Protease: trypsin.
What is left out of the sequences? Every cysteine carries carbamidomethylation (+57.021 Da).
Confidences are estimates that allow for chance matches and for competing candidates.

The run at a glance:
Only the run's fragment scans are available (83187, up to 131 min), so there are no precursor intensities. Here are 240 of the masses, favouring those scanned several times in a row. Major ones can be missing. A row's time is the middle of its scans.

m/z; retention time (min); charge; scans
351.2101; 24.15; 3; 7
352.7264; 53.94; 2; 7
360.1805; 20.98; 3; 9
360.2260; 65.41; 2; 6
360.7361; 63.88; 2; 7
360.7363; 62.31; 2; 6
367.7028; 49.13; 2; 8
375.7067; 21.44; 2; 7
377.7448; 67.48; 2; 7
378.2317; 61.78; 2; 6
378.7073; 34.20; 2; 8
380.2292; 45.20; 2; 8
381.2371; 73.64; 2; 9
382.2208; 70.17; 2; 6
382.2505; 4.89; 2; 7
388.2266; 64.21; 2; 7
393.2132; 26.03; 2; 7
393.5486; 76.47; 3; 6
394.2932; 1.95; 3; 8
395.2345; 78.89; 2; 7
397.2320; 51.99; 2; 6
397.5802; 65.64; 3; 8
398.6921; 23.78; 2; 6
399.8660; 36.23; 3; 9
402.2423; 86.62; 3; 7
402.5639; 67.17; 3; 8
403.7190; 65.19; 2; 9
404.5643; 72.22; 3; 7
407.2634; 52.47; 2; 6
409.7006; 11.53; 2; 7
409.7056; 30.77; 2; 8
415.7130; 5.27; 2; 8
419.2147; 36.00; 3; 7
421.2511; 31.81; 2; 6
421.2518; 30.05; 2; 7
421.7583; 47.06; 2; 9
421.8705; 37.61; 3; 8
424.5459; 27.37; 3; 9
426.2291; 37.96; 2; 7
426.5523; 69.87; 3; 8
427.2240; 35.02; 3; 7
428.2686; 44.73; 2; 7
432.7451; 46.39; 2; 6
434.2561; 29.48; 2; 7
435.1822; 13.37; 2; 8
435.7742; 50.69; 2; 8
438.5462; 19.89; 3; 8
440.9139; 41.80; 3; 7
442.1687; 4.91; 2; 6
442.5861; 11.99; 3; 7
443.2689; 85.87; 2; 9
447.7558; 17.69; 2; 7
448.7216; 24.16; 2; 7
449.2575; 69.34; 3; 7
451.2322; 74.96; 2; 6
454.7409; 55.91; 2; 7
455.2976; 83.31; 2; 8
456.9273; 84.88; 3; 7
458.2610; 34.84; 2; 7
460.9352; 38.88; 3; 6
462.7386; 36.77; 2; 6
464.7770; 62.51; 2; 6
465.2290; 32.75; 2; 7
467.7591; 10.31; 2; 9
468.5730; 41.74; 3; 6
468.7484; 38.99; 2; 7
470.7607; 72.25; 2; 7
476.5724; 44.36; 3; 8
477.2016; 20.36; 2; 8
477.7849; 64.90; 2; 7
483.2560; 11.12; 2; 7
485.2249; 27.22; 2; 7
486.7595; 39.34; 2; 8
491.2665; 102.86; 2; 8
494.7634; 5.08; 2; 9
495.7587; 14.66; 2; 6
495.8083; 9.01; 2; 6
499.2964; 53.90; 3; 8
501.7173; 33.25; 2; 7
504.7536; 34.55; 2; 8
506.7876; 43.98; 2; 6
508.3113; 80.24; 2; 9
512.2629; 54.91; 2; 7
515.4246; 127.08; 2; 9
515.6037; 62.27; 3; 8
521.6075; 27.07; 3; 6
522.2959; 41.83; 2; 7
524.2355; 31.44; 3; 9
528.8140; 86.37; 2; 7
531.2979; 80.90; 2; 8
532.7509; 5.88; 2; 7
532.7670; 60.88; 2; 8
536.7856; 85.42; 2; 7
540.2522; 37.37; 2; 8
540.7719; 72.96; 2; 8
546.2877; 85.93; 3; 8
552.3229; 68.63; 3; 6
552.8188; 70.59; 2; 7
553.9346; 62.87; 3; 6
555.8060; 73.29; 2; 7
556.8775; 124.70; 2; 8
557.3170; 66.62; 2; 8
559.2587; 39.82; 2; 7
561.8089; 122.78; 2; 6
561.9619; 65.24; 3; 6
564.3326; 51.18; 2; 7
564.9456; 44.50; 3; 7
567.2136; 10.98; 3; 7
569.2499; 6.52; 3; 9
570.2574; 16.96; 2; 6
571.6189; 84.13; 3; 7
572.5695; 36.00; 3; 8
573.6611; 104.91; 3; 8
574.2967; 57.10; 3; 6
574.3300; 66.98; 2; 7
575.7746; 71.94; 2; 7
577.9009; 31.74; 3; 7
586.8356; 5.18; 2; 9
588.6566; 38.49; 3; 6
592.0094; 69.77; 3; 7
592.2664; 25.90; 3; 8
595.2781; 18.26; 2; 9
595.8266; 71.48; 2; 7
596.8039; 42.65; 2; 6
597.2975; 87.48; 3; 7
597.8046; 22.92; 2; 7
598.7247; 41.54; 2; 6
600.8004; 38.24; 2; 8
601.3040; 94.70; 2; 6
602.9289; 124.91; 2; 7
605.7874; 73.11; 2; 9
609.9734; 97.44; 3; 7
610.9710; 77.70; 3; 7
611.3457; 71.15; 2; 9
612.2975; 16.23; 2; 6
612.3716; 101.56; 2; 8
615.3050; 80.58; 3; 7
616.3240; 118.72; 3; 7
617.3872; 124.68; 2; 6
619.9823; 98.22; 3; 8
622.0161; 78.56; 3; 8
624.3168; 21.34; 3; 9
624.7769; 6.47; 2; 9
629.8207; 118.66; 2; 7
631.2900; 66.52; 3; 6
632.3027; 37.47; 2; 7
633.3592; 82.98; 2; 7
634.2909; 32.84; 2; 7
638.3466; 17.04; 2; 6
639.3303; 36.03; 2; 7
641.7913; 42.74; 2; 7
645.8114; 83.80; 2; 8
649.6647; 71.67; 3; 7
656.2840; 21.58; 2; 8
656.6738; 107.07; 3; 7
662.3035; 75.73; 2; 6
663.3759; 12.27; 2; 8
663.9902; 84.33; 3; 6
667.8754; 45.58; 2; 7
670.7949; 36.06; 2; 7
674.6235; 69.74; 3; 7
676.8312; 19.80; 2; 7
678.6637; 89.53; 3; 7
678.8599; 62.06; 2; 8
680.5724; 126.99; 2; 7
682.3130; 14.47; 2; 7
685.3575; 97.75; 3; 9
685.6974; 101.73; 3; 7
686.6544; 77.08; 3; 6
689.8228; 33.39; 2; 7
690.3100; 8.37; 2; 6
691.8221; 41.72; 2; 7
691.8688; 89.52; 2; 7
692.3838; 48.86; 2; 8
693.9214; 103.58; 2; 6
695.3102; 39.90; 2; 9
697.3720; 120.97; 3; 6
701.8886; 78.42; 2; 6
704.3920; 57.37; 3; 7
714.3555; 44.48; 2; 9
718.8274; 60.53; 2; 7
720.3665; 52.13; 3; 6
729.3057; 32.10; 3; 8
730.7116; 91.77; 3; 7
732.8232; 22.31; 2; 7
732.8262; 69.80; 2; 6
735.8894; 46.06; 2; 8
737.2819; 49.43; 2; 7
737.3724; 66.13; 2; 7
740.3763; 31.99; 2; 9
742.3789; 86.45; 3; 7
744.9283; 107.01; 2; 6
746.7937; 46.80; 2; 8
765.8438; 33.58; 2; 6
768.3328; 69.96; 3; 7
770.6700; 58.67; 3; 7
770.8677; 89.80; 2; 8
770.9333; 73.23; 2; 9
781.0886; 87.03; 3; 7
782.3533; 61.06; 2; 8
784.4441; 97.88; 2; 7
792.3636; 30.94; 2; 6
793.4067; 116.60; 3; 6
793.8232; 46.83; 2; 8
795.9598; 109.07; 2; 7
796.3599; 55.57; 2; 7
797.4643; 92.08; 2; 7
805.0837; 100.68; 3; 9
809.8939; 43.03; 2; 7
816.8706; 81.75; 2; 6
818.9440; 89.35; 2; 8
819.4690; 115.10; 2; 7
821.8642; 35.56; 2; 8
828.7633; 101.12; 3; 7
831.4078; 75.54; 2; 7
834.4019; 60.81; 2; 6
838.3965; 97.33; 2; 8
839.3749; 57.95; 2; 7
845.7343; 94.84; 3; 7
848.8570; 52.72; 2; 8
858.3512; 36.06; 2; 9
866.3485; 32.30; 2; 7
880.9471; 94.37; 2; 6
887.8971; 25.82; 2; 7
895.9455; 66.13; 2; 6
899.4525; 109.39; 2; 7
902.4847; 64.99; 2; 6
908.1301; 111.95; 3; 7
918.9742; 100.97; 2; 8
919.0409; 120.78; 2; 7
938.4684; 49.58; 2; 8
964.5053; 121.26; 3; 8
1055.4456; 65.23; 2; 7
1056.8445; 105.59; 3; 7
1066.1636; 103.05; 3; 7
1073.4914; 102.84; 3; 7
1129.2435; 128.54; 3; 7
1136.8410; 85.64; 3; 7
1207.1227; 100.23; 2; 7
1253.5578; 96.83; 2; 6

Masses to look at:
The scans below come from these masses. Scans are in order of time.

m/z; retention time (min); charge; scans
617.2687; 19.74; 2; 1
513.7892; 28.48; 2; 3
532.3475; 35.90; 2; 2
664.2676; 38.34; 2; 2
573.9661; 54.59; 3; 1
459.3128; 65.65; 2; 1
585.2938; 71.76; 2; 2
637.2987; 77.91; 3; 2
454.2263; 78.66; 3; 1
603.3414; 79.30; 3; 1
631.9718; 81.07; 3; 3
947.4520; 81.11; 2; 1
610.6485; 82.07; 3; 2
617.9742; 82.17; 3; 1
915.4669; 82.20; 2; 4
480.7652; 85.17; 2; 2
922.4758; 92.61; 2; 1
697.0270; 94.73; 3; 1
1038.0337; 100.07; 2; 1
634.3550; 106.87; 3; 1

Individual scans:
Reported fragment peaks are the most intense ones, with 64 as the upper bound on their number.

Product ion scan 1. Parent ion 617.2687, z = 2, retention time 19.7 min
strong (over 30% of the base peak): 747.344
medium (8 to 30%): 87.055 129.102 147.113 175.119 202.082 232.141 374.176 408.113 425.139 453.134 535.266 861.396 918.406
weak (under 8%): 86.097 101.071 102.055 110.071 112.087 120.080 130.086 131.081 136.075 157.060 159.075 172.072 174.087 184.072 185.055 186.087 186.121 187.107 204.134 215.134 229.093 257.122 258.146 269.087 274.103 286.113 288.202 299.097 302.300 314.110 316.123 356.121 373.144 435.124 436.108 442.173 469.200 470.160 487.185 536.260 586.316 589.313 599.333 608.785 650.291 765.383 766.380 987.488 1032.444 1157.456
Best match: SNNGNPDSCLR [0.99]
Fragment matches:
ion	m/z
immonium L/I	86.097
immonium N	87.055
immonium R-17	112.087
int. NG	172.072
a2	174.087
y1	175.119
b2-18	184.072
b2-17	185.055
b2	202.082
int. NN	229.093
int. NNG	286.113
y2	288.202
b3-17	299.097
b3	316.123
b4-17	356.121
b4	373.144
y6^2+	374.176
b5-17	470.160
b5	487.185
y4	535.266
y5	650.291
y6	747.344
y7	861.396
y8	918.406
y9	1032.444

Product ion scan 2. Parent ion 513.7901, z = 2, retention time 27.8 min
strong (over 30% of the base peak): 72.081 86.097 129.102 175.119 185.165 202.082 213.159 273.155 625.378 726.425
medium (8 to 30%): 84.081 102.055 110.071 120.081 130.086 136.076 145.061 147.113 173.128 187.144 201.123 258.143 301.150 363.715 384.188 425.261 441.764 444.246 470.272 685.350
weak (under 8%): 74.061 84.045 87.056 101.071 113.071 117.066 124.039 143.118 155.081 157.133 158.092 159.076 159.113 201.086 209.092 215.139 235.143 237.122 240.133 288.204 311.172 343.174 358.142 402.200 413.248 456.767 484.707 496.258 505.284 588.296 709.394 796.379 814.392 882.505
Best match: SGGVTISHLR [0.99]
Fragment matches:
ion	m/z
immonium V	72.081
immonium T	74.061
immonium L/I	86.097
immonium H	110.071
a2	117.066
b2	145.061
y1-17	158.092
int. VT-28	173.128
y1	175.119
int. TI-28	187.144
int. VT	201.123
b3	202.082
int. TI	215.139
int. GVT-18	240.133
int. GVT	258.143
a4	273.155
y2	288.204
b4	301.150
y6^2+	363.715
b5-18	384.188
b5	402.200
y7^2+	413.248
y3	425.261
y8^2+	441.764
y9^2+	470.272
y5	625.378
y6-17	709.394
y6	726.425
y8	882.505

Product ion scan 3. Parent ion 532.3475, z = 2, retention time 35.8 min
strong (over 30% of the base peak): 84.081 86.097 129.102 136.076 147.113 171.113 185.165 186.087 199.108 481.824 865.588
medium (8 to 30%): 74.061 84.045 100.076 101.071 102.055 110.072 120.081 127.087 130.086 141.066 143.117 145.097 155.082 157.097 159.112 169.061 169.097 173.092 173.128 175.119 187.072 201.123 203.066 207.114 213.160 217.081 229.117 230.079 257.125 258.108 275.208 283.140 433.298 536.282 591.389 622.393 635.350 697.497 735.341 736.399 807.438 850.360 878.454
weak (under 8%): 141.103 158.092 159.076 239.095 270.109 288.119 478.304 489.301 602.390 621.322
Best match: TPPAPVLIKK [0.98]
Fragment matches:
ion	m/z
a1	74.061
immonium K-17	84.081
immonium L/I	86.097
y1-18	129.102
y1-17	130.086
y1	147.113
a2	171.113
b2	199.108
y2	275.208
y8^2+	433.298
int. PAPVL	478.304
y9^2+	481.824
int. PAPVLI	591.389
y6	697.497
y8	865.588

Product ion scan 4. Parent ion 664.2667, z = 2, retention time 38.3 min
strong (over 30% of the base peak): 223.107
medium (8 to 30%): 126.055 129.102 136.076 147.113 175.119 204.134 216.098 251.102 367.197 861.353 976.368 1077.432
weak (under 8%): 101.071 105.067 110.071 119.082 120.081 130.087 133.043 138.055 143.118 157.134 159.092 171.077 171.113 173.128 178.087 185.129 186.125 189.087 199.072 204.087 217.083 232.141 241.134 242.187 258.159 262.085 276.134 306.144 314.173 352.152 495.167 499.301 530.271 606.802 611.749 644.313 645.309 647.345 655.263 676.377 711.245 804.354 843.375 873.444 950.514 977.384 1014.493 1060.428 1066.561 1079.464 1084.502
Best match: SYTDGCNYYGK [0.99]
Fragment matches:
ion	m/z
y1-18	129.102
y1-17	130.087
immonium C(cam)	133.043
immonium Y	136.076
y1	147.113
y2-18	186.125
int. TD-28	189.087
int. TD-18	199.072
y2	204.134
int. TD	217.083
a2	223.107
b2	251.102
b3	352.152
y3	367.197
int. GCNY	495.167
y10-18^2+	611.749
p-18^2+	655.263
y7	861.353
y8	976.368
y9	1077.432

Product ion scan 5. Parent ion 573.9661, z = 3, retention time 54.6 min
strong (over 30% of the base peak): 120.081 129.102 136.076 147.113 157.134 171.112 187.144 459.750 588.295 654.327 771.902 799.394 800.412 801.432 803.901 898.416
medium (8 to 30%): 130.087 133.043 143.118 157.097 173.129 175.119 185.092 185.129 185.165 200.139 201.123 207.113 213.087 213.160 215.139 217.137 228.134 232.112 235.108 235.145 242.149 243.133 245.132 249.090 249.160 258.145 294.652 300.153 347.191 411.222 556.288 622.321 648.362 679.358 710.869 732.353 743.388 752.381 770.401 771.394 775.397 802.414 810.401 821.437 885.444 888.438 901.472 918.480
Best match: LGELAM(+15.99)ADKESIVAEK [0.90]
Fragment matches:
ion	m/z
y1-18	129.102
y1-17	130.087
a2	143.118
y1	147.113
b2	171.112
y2-18	258.145
b3	300.153
y3	347.191
y12^2+	654.327
y13^2+	710.869
y14-64^2+	743.388
y15-64^2+	771.902
y14^2+	775.397
y15^2+	803.901

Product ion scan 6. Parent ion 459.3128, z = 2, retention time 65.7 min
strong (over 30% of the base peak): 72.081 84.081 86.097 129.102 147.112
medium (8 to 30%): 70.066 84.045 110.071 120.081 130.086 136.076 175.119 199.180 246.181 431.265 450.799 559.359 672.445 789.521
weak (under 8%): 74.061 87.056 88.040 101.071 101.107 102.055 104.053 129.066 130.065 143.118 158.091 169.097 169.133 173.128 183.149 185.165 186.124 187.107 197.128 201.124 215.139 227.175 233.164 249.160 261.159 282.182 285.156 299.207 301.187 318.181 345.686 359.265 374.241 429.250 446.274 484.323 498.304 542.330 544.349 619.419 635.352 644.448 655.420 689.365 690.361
Best match: KGIFILVK [0.50]; else KGLFILVK [0.50]
Leucine and isoleucine cannot be told apart here.
Fragment matches for the leading candidate:
ion	m/z
immonium V	72.081
immonium K-17	84.081
immonium L/I	86.097
a1	101.107
immonium F	120.081
y1-18	129.102
y1-17	130.086
y1	147.112
b2-17	169.097
b2	186.124
int. IL-28	199.180
int. IL	227.175
int. IF-28	233.164
y2	246.181
int. IF	261.159
b3-17	282.182
b3	299.207
int. GIF	318.181
y3	359.265
int. IFI	374.241
b4-17	429.250
int. GIFI	431.265
b4	446.274
p-17^2+	450.799
b5-17	542.330
b5	559.359
y5	619.419
a6	644.448
b6-17	655.420
b6	672.445
y7	789.521

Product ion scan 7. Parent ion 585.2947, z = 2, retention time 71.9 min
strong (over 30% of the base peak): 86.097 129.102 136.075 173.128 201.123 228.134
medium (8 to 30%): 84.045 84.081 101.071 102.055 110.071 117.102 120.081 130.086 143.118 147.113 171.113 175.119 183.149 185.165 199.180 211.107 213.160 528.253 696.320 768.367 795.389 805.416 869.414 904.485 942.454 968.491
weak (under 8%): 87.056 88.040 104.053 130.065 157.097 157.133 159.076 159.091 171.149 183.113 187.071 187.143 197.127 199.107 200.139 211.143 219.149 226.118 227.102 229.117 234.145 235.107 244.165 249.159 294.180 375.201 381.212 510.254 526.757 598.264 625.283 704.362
Best match: VQFVADEFSK [0.99]
Fragment matches:
ion	m/z
immonium E-18	84.045
immonium K-17	84.081
immonium D	88.040
immonium Q	101.071
immonium E	102.055
immonium F	120.081
y1-18	129.102
y1-17	130.086
y1	147.113
a2	200.139
b2-17	211.107
b2	228.134
y2	234.145
b3	375.201
y3	381.212
y4	510.254
y9-18^2+	526.757
y5	625.283
y6	696.320
y7	795.389
y8	942.454

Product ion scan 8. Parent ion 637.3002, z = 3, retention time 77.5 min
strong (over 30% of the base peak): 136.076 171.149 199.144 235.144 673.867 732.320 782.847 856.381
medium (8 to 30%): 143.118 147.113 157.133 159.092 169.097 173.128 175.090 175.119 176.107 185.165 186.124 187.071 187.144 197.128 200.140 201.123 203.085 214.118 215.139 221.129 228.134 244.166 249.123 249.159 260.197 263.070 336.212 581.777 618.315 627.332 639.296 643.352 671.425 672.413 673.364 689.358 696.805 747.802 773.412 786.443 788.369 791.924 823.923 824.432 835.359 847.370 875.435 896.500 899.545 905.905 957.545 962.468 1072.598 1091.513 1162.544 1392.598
Best match: VVFTADDAEAW(+15.99)AERGEK [0.30]
Fragment matches:
ion	m/z
y1	147.113
immonium W	159.092
a2	171.149
int. AD	187.071
b2	199.144
int. FT-28	221.129
int. FT	249.123
y10^2+	581.777
y5	618.315
y11^2+	639.296
y6	689.358
y12^2+	696.805
y13^2+	732.320
y14^2+	782.847
y15-18^2+	847.370
y15^2+	856.381
y16^2+	905.905
y8	962.468
y9	1091.513
y10	1162.544
y12	1392.598

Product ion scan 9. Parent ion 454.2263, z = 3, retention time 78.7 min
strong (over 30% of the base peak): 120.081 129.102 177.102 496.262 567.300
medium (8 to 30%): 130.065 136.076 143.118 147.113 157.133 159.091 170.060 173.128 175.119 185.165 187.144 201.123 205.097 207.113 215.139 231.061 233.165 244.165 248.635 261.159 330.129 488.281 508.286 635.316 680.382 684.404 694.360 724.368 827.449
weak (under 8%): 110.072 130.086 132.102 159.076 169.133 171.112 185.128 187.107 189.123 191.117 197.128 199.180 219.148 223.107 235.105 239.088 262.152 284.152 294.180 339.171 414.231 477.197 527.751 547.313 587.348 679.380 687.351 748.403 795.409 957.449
Best match: GFDDVFLAPHSR [0.99]
Fragment matches:
ion	m/z
immonium H	110.072
immonium F	120.081
int. LA-28	157.133
y1	175.119
a2	177.102
int. LA	185.128
b2	205.097
int. DD	231.061
int. FL-28	233.165
y4^2+	248.635
int. FL	261.159
y2	262.152
y5^2+	284.152
int. DDV	330.129
y7^2+	414.231
int. FDDV	477.197
y4	496.262
y5	567.300
y6	680.382
y7	827.449

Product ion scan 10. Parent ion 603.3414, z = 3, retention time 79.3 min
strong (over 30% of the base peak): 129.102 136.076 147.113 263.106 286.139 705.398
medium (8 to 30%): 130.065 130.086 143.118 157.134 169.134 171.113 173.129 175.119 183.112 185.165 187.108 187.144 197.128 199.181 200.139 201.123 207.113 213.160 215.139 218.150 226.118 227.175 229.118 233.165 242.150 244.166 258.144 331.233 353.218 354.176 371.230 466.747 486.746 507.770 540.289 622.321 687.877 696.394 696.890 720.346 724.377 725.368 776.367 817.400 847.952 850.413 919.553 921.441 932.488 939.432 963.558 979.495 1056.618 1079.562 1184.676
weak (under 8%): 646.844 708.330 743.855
Best match: IN(+0.98)GIPQQHTQVLFIAK [0.98]
Fragment matches:
ion	m/z
y1-18	129.102
y1-17	130.086
y1	147.113
y2-18	200.139
a2	201.123
y2	218.150
b2	229.118
a3	258.144
b3	286.139
y3	331.233
int. PQQ	354.176
b9-18^2+	486.746
y12-18^2+	696.394
y12-17^2+	696.890
y12^2+	705.398
int. PQQHTQ	720.346
y8	919.553
y9	1056.618
y10	1184.676

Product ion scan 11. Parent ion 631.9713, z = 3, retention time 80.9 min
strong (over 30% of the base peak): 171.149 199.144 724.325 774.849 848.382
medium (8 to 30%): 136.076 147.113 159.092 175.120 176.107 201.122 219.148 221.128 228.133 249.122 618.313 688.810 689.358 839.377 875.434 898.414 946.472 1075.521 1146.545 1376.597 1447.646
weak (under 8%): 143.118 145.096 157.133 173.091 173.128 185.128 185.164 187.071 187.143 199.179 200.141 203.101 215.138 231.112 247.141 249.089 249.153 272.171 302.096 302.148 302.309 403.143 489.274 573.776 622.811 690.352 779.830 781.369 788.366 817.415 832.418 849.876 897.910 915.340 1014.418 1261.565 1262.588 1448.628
Best match: VVFTADDAEAWAERGEK [0.99]
Fragment matches:
ion	m/z
int. TA-28	145.096
y1	147.113
immonium W	159.092
a2	171.149
int. TA	173.091
int. AD	187.071
b2	199.144
int. VF-28	219.148
int. FT-28	221.128
int. FT-18	231.112
int. VF	247.141
int. FT	249.122
int. ADD	302.096
int. TADD	403.143
y4	489.274
y10^2+	573.776
y5	618.313
y12^2+	688.810
y6	689.358
y13^2+	724.325
y14^2+	774.849
b14^2+	781.369
y15-18^2+	839.377
y15^2+	848.382
y7	875.434
y16^2+	897.910
y16^2+ isotope	898.414
y8	946.472
y9	1075.521
y10	1146.545
y11	1261.565
y12	1376.597
y13	1447.646

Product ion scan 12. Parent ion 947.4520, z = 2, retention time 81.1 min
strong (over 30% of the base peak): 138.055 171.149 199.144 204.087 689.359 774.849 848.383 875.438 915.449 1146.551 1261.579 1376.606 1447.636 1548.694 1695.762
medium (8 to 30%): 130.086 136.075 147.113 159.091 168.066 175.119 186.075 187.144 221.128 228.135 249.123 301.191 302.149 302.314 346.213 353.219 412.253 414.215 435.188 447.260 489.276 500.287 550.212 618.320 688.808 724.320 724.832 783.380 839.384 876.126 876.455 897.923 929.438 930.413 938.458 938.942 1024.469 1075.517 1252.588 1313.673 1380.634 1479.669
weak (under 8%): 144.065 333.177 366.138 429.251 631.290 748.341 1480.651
Same neutral mass as scan 11, at another charge and at about the same time. Shared peaks include scan 11's y11, y12, y12^2+, y13, y13^2+, y14^2+, y15^2+ and y16^2+.
Best match: VVFTADDAEAWAERGEK [0.99]
Fragment matches:
ion	m/z
y1-17	130.086
y1	147.113
immonium W	159.091
a2	171.149
b2	199.144
int. FT-28	221.128
int. FT	249.123
y3	333.177
b3	346.213
b4-18	429.251
int. FTAD	435.188
b4	447.260
y4	489.276
b5-18	500.287
y5	618.320
y11^2+	631.290
y12^2+	688.808
y6	689.359
y13^2+	724.320
y14^2+	774.849
y15-18^2+	839.384
y15^2+	848.383
y7	875.438
y16^2+	897.923
b9-18	930.413
p-17^2+	938.942
y9	1075.517
y10	1146.551
y11	1261.579
y12	1376.606
y13	1447.636
y14	1548.694
y15	1695.762

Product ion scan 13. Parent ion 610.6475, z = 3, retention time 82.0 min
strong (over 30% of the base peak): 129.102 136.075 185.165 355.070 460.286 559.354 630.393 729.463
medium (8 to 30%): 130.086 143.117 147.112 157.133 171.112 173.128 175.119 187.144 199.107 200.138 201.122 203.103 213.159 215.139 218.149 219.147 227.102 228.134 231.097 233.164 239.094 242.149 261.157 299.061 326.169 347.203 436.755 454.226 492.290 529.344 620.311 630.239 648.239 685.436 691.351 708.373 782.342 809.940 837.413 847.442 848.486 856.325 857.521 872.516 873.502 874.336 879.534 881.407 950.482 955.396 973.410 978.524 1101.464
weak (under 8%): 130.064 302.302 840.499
Best match: TEGDTGSPEVQVAVLTAR [0.99]
Fragment matches:
ion	m/z
y1	175.119
a2	203.103
b2	231.097
int. PEV	326.169
y3	347.203
int. PEVQ	454.226
y4	460.286
y5	559.354
b7-18	630.239
y6	630.393
b7	648.239
y7	729.463
y8-17	840.499
b9-18	856.325
y8	857.521
b9	874.336
b10-18	955.396
b10	973.410
b11	1101.464

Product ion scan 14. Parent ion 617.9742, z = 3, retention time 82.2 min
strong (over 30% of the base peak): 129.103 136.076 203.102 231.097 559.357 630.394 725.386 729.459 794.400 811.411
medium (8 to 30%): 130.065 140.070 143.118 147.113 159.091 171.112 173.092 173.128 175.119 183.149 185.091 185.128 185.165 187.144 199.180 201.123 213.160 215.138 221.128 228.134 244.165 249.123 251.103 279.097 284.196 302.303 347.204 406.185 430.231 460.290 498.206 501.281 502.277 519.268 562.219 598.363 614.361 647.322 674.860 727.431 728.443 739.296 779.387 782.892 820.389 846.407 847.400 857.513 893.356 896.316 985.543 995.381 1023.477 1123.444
Against scan 13, the neutral mass is about 21.98 Da heavier. The peaks in common include scan 13's b2, y1, y3, y4, y5, y6, y7 and y8. Shifted by that mass: that scan's b9 to 896.316, b10 to 995.381, b11 to 1123.444.
Best match: TEGDTGSPEVQVAVLTAR with a sodium ion in place of a proton (+21.982 Da); the site is not settled [0.90]
Fragment matches:
ion	m/z
int. VA-28	143.118
int. VA	171.112
int. TA	173.092
y1	175.119
int. SP	185.091
int. VL-28	185.165
int. LT-28	187.144
a2	203.102
int. VL	213.160
int. LT	215.138
int. VQ	228.134
b2	231.097
int. AVL	284.196
y3	347.204
y4	460.290
y5	559.357
y6	630.394
y13^2+	674.860
y14^2+	725.386
y7	729.459
y15^2+	782.892
y16^2+	811.411
y8	857.513
b9	896.316
b10	995.381
b11	1123.444

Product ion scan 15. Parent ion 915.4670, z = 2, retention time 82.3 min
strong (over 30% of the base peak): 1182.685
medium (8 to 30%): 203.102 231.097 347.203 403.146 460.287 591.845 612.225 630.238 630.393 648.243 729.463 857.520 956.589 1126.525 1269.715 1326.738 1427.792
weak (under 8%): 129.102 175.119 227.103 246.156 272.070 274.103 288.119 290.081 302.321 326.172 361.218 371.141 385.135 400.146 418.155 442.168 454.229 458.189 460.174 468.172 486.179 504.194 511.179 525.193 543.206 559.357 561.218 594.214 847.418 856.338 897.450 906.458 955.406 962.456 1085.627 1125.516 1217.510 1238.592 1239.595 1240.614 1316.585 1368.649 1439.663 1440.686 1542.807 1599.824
The same neutral mass as scan 13, at another charge and at about the same time. Shared peaks include scan 13's b7, y1, y3, y4, y5, y6, y7 and y8.
Best match: TEGDTGSPEVQVAVLTAR [0.99]
Fragment matches:
ion	m/z
y1	175.119
a2	203.102
int. PE	227.103
b2	231.097
y2	246.156
int. GDT	274.103
b3	288.119
int. PEV	326.172
y3	347.203
b4-18	385.135
b4	403.146
int. PEVQ	454.229
y4	460.287
b5-18	486.179
b5	504.194
b6-18	543.206
y5	559.357
b6	561.218
y11^2+	591.845
b7-18	630.238
y6	630.393
b7	648.243
y7	729.463
b9-18	856.338
y8	857.520
p-18^2+	906.458
b10-18	955.406
y9	956.589
y10	1085.627
y11	1182.685
y12	1269.715
y13	1326.738
y14	1427.792
y15	1542.807
y16	1599.824

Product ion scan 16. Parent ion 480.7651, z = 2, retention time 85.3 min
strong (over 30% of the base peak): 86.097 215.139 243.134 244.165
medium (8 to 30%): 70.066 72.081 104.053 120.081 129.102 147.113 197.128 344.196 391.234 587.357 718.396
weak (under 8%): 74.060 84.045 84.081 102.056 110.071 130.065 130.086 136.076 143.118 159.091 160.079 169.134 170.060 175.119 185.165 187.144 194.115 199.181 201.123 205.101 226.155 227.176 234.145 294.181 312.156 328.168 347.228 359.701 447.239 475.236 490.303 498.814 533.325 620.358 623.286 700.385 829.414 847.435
Best match: LEMPVFPK [0.99]
Fragment matches:
ion	m/z
immonium P	70.066
immonium V	72.081
immonium E-18	84.045
immonium K-17	84.081
immonium L/I	86.097
immonium E	102.056
immonium M	104.053
immonium F	120.081
y1-18	129.102
y1-17	130.086
y1	147.113
int. PV-28	169.134
int. PV	197.128
a2	215.139
y2-18	226.155
b2	243.134
y2	244.165
y5^2+	294.181
int. MPV	328.168
int. PVF	344.196
y6^2+	359.701
y3	391.234
int. MPVF	475.236
y4	490.303
y5	587.357
y6	718.396
y7	847.435

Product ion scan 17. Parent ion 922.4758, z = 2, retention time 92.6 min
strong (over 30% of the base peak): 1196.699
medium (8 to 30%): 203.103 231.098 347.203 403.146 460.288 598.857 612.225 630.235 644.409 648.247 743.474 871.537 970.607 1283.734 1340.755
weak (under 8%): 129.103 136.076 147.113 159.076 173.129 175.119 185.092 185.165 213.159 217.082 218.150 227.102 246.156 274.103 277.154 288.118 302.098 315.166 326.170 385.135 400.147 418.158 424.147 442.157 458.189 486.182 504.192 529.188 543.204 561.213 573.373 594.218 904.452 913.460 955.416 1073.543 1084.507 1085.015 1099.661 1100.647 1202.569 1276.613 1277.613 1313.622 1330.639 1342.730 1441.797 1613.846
Best match: unidentified

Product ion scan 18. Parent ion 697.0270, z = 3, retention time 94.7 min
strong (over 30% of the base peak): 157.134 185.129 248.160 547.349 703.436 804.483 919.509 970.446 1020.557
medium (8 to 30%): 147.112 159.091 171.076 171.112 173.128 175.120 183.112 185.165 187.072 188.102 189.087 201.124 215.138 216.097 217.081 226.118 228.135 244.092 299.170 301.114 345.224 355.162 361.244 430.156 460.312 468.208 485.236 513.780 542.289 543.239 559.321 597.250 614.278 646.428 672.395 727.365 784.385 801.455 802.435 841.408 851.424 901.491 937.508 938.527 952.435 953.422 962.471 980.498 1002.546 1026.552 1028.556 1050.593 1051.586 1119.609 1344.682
Best match: unassigned

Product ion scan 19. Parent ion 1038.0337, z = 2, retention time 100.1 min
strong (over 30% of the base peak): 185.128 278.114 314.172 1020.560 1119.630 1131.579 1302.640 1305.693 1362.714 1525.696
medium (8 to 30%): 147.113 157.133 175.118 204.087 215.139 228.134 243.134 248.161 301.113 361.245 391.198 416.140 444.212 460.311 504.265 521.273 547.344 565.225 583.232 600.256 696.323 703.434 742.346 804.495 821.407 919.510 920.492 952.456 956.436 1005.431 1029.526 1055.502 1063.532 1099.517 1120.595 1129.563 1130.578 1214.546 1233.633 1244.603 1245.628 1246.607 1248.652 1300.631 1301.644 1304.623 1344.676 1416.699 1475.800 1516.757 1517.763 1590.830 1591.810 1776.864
Best match: ALNGEDLGGEVTDTGVSVLTK [0.99]
Fragment matches:
ion	m/z
y1	147.113
a2	157.133
b2	185.128
int. LT	215.139
int. LN	228.134
y2	248.161
int. NGE	301.113
y3	361.245
int. NGED	416.140
y4	460.311
y5	547.344
b6-17	583.232
b6	600.256
b7-17	696.323
y7	703.434
y8	804.495
y9	919.510
b10	956.436
y10	1020.560
p-17^2+	1029.526
b11	1055.502
y11	1119.630
y12	1248.652
y13	1305.693
y14	1362.714
y15	1475.800
y16	1590.830
y18	1776.864

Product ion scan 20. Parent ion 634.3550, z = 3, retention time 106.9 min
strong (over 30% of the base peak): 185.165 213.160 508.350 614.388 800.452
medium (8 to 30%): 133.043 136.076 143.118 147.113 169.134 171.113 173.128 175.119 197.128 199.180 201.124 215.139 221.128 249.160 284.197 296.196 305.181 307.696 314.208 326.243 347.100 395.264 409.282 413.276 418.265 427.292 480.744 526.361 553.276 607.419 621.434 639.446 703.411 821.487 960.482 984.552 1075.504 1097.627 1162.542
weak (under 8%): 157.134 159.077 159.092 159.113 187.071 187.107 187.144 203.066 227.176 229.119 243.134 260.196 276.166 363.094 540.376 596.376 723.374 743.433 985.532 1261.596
Best match: IVLTVLVSDCGEPVLGTK at M+1 [0.99]
Fragment matches:
ion	m/z
immonium C(cam)	133.043
int. LG-28	143.118
y1	147.113
int. GT	159.077
int. VS-28	159.113
int. PV-28	169.134
int. LG	171.113
a2	185.165
int. GE	187.071
int. VS	187.107
int. LT-28	187.144
int. PV	197.128
y4-17^2+	201.124
int. SD	203.066
b2	213.160
int. LT	215.139
int. VLT-18	296.196
y3	305.181
y6^2+	307.696
int. VLT	314.208
b3	326.243
int. CGE	347.100
int. SDC	363.094
b4-18	409.282
int. VLTV	413.276
y4	418.265
b4	427.292
y9^2+	480.744
b5-18	508.350
b5	526.361
y6-18	596.376
y6	614.388
b6-18	621.434
b6	639.446
y7	743.433
y8	800.452
y9	960.482
y10	1075.504
y11	1162.542
y12	1261.596

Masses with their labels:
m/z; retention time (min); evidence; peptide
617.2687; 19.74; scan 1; SNNGNPDSCLR
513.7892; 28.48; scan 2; SGGVTISHLR
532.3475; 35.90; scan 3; TPPAPVLIKK
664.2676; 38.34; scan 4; SYTDGCNYYGK
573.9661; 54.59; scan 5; LGELAM(+15.99)ADKESIVAEK
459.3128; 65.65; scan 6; KGIFILVK (I or L uncertain)
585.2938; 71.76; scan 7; VQFVADEFSK
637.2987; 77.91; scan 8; VVFTADDAEAW(+15.99)AERGEK (only a guess)
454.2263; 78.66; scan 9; GFDDVFLAPHSR
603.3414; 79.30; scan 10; IN(+0.98)GIPQQHTQVLFIAK
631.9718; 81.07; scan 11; VVFTADDAEAWAERGEK
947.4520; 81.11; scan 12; VVFTADDAEAWAERGEK
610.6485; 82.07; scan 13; TEGDTGSPEVQVAVLTAR
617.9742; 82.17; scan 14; TEGDTGSPEVQVAVLTAR with a sodium ion in place of a proton (+21.982 Da); the site is not settled
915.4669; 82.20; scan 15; TEGDTGSPEVQVAVLTAR
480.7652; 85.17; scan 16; LEMPVFPK
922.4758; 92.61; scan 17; unassigned
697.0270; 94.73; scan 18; unassigned
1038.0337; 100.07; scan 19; ALNGEDLGGEVTDTGVSVLTK
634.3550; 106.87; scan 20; IVLTVLVSDCGEPVLGTK at M+1